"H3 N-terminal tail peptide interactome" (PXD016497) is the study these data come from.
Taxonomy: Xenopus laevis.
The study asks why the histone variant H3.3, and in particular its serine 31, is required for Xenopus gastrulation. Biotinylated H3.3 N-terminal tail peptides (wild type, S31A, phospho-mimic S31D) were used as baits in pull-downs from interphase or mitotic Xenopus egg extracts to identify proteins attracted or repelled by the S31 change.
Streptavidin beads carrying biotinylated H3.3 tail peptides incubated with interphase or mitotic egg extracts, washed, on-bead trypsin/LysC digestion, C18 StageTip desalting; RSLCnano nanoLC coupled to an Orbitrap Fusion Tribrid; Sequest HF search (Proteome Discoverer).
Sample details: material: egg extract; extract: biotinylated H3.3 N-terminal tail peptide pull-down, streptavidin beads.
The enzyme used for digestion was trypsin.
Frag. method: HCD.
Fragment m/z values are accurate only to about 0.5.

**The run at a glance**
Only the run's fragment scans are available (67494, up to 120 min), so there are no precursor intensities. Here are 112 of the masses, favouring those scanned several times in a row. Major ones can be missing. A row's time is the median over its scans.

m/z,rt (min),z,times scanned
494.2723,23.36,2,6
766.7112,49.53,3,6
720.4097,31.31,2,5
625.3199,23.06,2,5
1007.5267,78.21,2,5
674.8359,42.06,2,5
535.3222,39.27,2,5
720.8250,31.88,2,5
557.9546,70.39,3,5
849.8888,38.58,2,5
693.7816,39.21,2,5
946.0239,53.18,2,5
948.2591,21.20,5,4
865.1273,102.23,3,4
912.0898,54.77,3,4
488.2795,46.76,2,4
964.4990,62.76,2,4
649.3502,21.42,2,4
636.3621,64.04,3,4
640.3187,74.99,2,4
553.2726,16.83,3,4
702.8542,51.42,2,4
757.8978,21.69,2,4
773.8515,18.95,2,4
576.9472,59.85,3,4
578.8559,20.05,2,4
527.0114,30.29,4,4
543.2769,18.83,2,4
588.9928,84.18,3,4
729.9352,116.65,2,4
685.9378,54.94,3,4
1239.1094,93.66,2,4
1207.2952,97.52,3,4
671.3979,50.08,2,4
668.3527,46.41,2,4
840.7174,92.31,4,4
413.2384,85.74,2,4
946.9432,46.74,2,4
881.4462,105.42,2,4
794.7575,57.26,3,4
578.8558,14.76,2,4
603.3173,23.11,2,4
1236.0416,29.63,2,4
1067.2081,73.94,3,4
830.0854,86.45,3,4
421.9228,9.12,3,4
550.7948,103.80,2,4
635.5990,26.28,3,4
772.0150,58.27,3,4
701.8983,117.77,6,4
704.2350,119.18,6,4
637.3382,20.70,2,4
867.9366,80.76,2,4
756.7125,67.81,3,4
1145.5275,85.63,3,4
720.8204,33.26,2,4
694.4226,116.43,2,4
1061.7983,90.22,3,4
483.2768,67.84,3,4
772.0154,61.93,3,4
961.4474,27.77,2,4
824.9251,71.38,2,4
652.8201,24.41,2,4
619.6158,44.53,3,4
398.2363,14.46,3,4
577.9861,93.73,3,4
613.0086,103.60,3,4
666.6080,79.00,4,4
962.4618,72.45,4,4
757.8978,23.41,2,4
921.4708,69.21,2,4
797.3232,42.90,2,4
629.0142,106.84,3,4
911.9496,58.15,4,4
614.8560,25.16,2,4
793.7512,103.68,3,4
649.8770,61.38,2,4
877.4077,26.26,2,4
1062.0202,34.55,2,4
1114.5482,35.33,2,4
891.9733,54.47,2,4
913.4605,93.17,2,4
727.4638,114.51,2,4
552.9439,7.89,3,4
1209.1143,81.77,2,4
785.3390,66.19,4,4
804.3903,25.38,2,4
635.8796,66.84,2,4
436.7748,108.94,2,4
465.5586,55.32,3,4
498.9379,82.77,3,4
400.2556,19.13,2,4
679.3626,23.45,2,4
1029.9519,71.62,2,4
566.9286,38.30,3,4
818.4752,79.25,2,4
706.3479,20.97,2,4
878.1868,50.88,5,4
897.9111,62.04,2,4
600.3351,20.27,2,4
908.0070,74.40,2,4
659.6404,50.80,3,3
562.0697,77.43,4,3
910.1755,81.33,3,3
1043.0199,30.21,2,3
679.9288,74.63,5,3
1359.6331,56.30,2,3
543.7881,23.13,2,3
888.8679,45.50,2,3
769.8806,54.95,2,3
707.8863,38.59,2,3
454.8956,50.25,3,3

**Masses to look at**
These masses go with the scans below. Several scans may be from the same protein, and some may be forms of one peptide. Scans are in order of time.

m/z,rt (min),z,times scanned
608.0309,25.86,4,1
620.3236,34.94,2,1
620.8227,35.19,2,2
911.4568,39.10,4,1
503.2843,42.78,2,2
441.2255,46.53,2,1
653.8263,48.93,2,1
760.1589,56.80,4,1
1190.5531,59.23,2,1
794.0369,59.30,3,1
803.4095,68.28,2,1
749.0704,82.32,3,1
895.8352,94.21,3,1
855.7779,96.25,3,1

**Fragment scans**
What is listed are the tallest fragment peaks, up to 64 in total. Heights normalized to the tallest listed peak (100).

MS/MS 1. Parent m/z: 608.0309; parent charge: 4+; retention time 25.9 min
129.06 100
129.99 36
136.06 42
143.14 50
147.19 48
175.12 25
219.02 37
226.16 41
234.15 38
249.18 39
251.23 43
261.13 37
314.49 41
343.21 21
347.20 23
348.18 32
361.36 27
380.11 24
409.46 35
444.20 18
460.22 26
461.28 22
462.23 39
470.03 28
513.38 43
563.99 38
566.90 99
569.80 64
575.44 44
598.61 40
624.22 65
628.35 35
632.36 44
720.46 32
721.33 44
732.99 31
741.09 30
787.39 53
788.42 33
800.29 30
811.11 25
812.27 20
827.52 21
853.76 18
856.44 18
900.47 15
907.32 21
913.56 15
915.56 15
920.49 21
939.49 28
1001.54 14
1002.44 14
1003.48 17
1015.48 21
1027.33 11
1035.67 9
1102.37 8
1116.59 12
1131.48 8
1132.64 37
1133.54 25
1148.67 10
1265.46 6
Candidates:
- LHEDEPPQSMMPQSTEKPMSK as its M+2 isotope, 99%
Marked peaks: y1-H2O = 129.06, y10++ = 566.90, b5 = 624.22, y15+++ = 569.80, y1 = 147.19, y11++ = 632.36, b6 = 721.33, b2 = 251.23, y4 = 462.23, y2 = 234.15, y10 = 1132.64, b7-H2O = 800.29, b6++ = 361.36, y10 isotope = 1133.54, b3 = 380.11, y3-H2O = 347.20, b9-H2O or y18-H2O++ = 1015.48, y8 = 907.32, y4-H2O = 444.20, y15++ = 853.76, y20-H2O++ = 1148.67, y9 = 1035.67

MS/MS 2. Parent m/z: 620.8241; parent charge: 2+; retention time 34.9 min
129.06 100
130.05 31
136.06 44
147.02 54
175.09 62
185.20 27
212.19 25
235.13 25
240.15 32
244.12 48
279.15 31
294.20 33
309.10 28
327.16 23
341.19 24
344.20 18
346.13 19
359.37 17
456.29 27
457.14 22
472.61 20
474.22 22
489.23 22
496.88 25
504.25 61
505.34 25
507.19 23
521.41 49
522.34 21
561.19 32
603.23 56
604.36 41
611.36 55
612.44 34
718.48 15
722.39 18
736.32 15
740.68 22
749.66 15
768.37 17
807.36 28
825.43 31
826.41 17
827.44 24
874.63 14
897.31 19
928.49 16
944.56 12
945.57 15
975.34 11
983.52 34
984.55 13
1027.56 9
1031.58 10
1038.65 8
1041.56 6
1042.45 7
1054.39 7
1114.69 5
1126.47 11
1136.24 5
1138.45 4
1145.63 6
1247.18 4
Candidates:
- QQSAGYTPIFK as its M+1 isotope, 99%
Marked peaks: y1-H2O = 129.06, y4 = 504.25, parent-H2O++ = 611.36, y1 = 147.02, imm. Y = 136.06, y9 = 983.52, y2 = 294.20, b2-NH3 = 240.15, y7 = 825.43, y4 isotope = 505.34, b3-NH3 = 327.16, b3 = 344.20, y7 isotope = 826.41, y6 = 768.37, b9-H2O = 928.49, b7 = 736.32, y9 isotope = 984.55

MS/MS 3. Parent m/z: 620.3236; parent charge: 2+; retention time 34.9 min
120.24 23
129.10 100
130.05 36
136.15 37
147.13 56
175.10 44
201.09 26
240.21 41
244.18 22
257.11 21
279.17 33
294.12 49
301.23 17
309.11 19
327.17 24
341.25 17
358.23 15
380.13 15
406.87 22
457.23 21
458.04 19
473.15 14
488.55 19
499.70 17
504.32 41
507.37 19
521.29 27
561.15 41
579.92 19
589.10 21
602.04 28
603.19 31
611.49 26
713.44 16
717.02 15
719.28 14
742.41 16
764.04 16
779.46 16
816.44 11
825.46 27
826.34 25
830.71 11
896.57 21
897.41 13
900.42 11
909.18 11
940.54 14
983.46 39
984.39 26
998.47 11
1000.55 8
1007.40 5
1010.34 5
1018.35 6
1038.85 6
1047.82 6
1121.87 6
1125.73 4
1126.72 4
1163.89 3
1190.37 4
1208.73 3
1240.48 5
Candidates:
- QQSAGYTPIFK, 95%
Marked peaks: y1-H2O = 129.10, y1 = 147.13, y2 = 294.12, y4 = 504.32, y9 = 983.46, imm. Y = 136.15, y7 = 825.46, y9 isotope = 984.39, parent-H2O++ = 611.49, b3-NH3 = 327.17, b2 = 257.11, y8 = 896.57, b7-NH3 = 719.28, y8 isotope = 897.41, b8-NH3 = 816.44

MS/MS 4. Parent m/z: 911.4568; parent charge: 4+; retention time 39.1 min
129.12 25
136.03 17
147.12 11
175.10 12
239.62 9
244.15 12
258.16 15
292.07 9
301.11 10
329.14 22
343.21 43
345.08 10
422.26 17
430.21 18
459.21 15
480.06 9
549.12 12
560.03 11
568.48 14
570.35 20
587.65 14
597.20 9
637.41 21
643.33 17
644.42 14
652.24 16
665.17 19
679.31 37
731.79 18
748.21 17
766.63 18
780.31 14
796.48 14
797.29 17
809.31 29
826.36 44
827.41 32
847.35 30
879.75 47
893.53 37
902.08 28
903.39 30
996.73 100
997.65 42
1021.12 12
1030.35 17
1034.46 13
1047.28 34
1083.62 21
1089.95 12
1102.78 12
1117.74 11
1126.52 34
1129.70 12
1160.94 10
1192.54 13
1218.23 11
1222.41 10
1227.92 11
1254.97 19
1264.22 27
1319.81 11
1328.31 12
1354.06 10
Candidates: no confident match

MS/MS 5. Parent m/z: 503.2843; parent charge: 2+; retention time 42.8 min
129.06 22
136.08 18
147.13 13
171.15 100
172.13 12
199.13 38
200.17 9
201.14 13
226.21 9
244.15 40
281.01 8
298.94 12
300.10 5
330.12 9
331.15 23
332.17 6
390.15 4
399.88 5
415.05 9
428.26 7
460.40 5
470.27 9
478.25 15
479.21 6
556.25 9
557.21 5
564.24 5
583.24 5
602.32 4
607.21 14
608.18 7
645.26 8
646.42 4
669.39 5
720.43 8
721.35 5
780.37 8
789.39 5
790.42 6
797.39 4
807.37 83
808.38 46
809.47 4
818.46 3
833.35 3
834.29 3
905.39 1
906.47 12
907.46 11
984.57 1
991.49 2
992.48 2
Candidates:
- VVSLEFSPK, 99%
Marked peaks: a2 = 171.15, y7 = 807.37, y7 isotope = 808.38, y2 = 244.15, b2 = 199.13, y3 = 331.15, y1-H2O = 129.06, y4 = 478.25, y5 = 607.21, y1 = 147.13, y8 = 906.47, y2-H2O = 226.21, y6 = 720.43, y7-NH3 = 790.42, y4 isotope = 479.21, y7-H2O = 789.39, y6 isotope = 721.35

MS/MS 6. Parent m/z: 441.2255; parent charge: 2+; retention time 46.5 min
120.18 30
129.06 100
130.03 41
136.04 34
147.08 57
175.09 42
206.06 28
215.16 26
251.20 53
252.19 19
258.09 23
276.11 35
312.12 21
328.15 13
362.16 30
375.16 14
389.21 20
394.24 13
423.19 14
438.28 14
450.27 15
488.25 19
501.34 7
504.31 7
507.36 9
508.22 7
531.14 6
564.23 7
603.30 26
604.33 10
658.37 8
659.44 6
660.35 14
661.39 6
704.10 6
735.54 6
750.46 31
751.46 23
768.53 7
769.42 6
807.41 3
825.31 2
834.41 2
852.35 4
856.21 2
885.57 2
Candidates:
- MFDVLEK, 99%
Marked peaks: y1-H2O = 129.06, y1 = 147.08, a2 = 251.20, y2 = 276.11, y6 = 750.46, imm. F = 120.18, y5 = 603.30, y2-H2O = 258.09, y3 = 389.21, y4 = 488.25, b3 = 394.24, y5 isotope = 604.33

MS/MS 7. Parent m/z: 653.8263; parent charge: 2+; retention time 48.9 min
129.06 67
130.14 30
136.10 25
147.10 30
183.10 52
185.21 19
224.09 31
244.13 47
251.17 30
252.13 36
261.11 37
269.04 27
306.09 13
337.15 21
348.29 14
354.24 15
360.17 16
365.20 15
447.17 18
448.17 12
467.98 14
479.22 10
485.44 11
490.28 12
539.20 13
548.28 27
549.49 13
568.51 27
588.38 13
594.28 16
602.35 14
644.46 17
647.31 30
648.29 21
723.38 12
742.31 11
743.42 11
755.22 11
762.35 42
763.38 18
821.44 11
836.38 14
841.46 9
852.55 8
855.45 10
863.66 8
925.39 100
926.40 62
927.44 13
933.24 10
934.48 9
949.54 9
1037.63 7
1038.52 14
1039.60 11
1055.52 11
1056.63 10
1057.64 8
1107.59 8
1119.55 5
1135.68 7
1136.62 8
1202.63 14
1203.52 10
Candidates:
- NGPIYDVTWNK, 99%
Marked peaks: y7 = 925.39, y1-H2O = 129.06, y7 isotope = 926.40, y2-NH3 = 244.13, y6 = 762.35, y2 = 261.11, b3-NH3 = 252.13, b3-H2O = 251.17, y1 = 147.10, y5 = 647.31, b3 = 269.04, y9++ = 568.51, y4 = 548.28, imm. Y = 136.10, y6 isotope = 763.38, y3 = 447.17, b4-NH3 = 365.20, a4 = 354.24, y8 = 1038.52, b7-NH3 = 742.31, y8 isotope = 1039.60, y9 = 1135.68

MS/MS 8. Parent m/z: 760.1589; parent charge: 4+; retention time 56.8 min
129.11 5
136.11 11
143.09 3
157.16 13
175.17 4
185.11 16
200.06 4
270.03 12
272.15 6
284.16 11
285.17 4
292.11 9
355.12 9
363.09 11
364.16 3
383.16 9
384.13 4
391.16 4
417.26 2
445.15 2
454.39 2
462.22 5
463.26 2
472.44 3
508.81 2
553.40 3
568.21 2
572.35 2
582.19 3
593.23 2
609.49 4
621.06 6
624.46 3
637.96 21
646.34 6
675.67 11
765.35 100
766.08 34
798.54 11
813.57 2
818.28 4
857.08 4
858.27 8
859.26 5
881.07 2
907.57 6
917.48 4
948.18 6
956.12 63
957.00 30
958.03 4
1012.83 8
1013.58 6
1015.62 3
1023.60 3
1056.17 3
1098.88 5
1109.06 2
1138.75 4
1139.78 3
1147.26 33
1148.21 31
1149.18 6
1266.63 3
Candidates:
- AIVYQAVPGDLPTQESKPAEAYRPPALR, 99%
Marked peaks: y21+++ = 765.35, y17++ = 956.12, y21++ = 1147.26, y17+++ = 637.96, b2 = 185.11, a2 or y1-H2O = 157.16, y2-H2O = 270.03, y18+++ = 675.67, b3 = 284.16, y22+++ = 798.54, imm. Y = 136.11, y6++ = 355.12, y18++ = 1012.83, y11++ = 621.06, y16++ = 907.57, b18++ = 948.18, b6 = 646.34, y20++ = 1098.88, y15++ = 857.08, y1 = 175.17, y8++ = 472.44, y5 = 553.40

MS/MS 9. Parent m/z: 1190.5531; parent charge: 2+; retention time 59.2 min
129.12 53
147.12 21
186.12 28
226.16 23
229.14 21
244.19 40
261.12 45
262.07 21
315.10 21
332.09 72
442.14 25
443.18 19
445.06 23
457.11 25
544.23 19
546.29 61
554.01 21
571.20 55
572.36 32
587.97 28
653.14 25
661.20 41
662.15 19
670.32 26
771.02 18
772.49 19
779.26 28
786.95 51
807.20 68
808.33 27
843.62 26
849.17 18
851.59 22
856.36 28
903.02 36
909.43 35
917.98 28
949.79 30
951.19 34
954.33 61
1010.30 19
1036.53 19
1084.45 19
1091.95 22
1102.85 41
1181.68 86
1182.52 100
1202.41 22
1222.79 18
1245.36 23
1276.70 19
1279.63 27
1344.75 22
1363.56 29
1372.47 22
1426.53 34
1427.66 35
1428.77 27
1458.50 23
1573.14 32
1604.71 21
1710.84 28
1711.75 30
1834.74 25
Candidates:
- NVNNEVHFFENNNFDTIANK, 99%
Marked peaks: parent-NH3++ = 1182.52, parent-H2O++ = 1181.68, y3 = 332.09, b7 = 807.20, b8 = 954.33, y5 = 546.29, b5 = 571.20, y1-H2O = 129.12, b13++ = 786.95, y2 = 261.12, y6 = 661.20, y12 isotope = 1427.66, y12 = 1426.53, y14 isotope = 1711.75, a7 = 779.26, b15++ = 917.98, y14 = 1710.84, a2 = 186.12, y11 = 1279.63, b6 = 670.32, b15 = 1834.74, b6-NH3 = 653.14, b4 = 442.14, y4 = 445.06, b12 = 1458.50, a10 = 1202.41, b11 = 1344.75, b5-NH3 = 554.01, y3-NH3 = 315.10, y1 = 147.12, y9 = 1036.53, y6 isotope = 662.15, b9-NH3 = 1084.45

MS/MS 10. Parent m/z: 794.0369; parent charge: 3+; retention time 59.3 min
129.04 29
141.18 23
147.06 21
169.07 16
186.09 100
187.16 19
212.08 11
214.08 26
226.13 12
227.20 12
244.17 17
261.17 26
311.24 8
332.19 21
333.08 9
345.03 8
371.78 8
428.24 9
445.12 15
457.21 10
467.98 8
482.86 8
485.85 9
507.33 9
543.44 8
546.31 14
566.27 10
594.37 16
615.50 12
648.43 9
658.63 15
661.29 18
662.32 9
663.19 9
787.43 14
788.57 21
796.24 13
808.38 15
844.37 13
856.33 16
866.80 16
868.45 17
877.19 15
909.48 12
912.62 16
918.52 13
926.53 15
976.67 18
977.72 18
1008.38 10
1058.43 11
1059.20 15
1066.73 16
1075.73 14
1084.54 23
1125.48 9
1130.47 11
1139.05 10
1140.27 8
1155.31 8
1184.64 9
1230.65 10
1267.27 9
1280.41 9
Same neutral mass as scan 9, in a different charge state and at about the same time. The peaks in common include that scan's y1, y2, y3, y4, y5 and y6.
Candidates:
- NVNNEVHFFENNNFDTIANK, 99%
Marked peaks: a2 = 186.09, y1-H2O = 129.04, b2 = 214.08, y2 = 261.17, y1 = 147.06, y3 = 332.19, y6 = 661.29, y14++ = 856.33, y4 = 445.12, y7 = 808.38, y5 = 546.31, y13++ = 787.43, b10 = 1230.65, y6 isotope = 662.32, y4-NH3 = 428.24, b3-NH3 = 311.24

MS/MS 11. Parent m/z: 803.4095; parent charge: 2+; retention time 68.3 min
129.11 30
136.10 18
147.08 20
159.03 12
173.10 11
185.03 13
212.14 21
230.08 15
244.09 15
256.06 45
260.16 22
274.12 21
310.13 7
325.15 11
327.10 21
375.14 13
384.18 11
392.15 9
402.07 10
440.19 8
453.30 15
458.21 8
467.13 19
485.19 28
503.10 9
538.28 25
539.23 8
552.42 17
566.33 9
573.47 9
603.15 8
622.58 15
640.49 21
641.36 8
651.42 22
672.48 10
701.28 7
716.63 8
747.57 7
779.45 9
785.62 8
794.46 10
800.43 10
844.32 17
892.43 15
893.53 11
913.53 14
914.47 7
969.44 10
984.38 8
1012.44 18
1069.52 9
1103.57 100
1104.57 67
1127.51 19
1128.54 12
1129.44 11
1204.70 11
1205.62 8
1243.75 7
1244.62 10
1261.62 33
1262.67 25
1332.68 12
Candidates:
- DGTAGTPNLQLYDLK, 99%
Marked peaks: y9 = 1103.57, y9 isotope = 1104.57, b3-H2O = 256.06, y11 = 1261.62, y1-H2O = 129.11, b6-H2O = 485.19, y11 isotope = 1262.67, y4 = 538.28, y5 = 651.42, y2 = 260.16, b3 = 274.12, b4-H2O = 327.10, y1 = 147.08, imm. Y = 136.10, y9++ = 552.42, y7 = 892.43, y3 = 375.14, y12 = 1332.68, b5-H2O = 384.18, y7 isotope = 893.53, b2 = 173.10, y10 = 1204.70, b5 = 402.07, y11-NH3 = 1244.62, parent-H2O++ = 794.46, y6 = 779.45, b6 = 503.10, y4 isotope = 539.23, y10 isotope = 1205.62, y11-H2O = 1243.75

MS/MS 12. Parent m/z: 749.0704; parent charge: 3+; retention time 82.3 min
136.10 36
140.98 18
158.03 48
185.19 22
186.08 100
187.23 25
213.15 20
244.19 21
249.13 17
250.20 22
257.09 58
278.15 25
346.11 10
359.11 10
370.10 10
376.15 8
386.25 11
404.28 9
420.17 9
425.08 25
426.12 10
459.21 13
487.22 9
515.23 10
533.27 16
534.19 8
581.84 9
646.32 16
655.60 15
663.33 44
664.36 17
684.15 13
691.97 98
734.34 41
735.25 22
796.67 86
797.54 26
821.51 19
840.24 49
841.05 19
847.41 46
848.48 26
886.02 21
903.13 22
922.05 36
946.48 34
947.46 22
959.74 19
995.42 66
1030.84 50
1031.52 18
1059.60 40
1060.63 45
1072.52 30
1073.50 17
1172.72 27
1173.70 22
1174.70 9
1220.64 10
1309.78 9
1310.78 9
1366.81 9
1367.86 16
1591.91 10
Candidates:
- NAAFYSPQGHILVLAGFGNLR, 99%
Marked peaks: b2 = 186.08, y15++ = 796.67, y18++ = 995.42, b3 = 257.09, y19++ = 1030.84, y16++ = 840.24, a2 = 158.03, y8 = 847.41, y6 = 663.33, y7 = 734.34, y10 = 1059.60, imm. Y = 136.10, y9 = 946.48, y11 = 1172.72, y8 isotope = 848.48, y11 isotope = 1173.70, y7 isotope = 735.25, y9 isotope = 947.46, y6 isotope = 664.36, y6-NH3 = 646.32, y12++ = 655.60, y13++ = 684.15, y4 = 459.21, b4-H2O = 386.25, y15 = 1591.91, y12 = 1309.78, b4 = 404.28, y12 isotope = 1310.78, y13 = 1366.81, a4 or b7++ = 376.15

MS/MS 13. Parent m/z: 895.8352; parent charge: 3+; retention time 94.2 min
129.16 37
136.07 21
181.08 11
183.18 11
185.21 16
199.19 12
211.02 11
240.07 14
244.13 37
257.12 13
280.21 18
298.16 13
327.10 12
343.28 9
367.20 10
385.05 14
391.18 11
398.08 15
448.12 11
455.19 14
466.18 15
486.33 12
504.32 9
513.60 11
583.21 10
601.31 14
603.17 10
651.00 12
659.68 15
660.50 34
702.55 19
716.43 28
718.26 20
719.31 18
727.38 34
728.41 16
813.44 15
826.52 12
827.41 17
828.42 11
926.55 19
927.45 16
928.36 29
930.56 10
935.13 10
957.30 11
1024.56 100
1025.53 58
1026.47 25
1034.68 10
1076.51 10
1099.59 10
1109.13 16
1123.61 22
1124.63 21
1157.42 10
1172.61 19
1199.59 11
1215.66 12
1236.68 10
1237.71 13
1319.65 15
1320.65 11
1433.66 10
Candidates:
- QQSAGYTPIFKDIIVPTVPSLSVPK, 90%
Marked peaks: y10 = 1024.56, y10 isotope = 1025.53, y2 = 244.13, y1-H2O or b2++ = 129.16, y7 = 727.38, b9-H2O = 928.36, b13-H2O++ = 716.43, y11 = 1123.61, imm. Y = 136.07, b7-H2O = 718.26, b22++ = 1172.61, y7 isotope = 728.41, b4-NH3 = 398.08, b5-NH3 = 455.19, b2-NH3 = 240.07, b2 = 257.12, y23++ = 1215.66, b3-NH3 = 327.10, y18+++ = 651.00, y8 = 826.52, b17++ = 930.56, b10-NH3 = 1076.51, y12 = 1236.68, y3 = 343.28

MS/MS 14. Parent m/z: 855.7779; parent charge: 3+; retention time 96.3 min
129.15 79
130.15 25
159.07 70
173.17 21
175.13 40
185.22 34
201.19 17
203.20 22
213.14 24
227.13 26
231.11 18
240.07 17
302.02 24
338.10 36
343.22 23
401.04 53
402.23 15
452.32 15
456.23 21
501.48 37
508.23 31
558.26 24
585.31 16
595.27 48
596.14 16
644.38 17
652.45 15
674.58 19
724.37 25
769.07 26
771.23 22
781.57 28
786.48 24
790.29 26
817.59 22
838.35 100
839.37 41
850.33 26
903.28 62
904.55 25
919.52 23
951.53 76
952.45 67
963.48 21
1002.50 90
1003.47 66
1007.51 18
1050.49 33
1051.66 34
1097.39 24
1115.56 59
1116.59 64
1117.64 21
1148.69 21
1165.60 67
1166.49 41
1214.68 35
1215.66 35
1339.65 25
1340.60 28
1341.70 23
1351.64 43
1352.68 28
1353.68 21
Candidates:
- LVSGSKDTDVIVWDVINESGLYR, 99%
Marked peaks: y7 = 838.35, b10 = 1002.50, y8 = 951.53, imm. W = 159.07, y10 = 1165.60, b10 isotope = 1003.47, b9 = 903.28, b11 = 1115.56, y5 = 595.27, y11 = 1351.64, y7 isotope = 839.37, y10 isotope = 1166.49, y1 = 175.13, y2 = 338.10, b12 = 1214.68, a2 = 185.22, y9 = 1050.49, y4 = 508.23, y11 isotope = 1352.68, y6 = 724.37, b11++ = 558.26, b2 = 213.14, y5 isotope = 596.14, b9++ = 452.32

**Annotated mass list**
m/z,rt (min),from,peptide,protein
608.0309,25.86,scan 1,LHEDEPPQSMMPQSTEKPMSK as its M+2 isotope,eif2a
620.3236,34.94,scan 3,QQSAGYTPIFK,exoc3.L
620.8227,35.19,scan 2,QQSAGYTPIFK as its M+1 isotope,exoc3.L
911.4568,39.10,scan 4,not assigned,-
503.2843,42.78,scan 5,VVSLEFSPK,eif2a
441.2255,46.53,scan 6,MFDVLEK,exoc3.L
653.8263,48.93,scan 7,NGPIYDVTWNK,eif2a
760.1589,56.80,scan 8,AIVYQAVPGDLPTQESKPAEAYRPPALR,eif2a
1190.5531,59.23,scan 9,NVNNEVHFFENNNFDTIANK,eif2a
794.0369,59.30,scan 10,NVNNEVHFFENNNFDTIANK,eif2a
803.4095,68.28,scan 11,DGTAGTPNLQLYDLK,eif2a
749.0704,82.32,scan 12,NAAFYSPQGHILVLAGFGNLR,eif2a
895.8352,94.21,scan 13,QQSAGYTPIFKDIIVPTVPSLSVPK,exoc3.L
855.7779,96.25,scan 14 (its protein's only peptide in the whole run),LVSGSKDTDVIVWDVINESGLYR,wdr3.S (rests on one peptide)

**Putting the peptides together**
- Scans 1, 5, 7, 8, 9, 10, 11 and 12: 7 peptides of Eukaryotic translation initiation factor 2A (eif2a, Q7ZY11). These scans cover residues 78-86, 101-115, 147-166, 275-285, 320-340, 427-454 and 463-483 of its 582 residues.
- Scans 2, 3, 6 and 13: 3 peptides of Exocyst complex component 3 (exoc3.L, A0A8J0VKK4). These scans cover residues 254-260 and 726-750 of its 753 residues.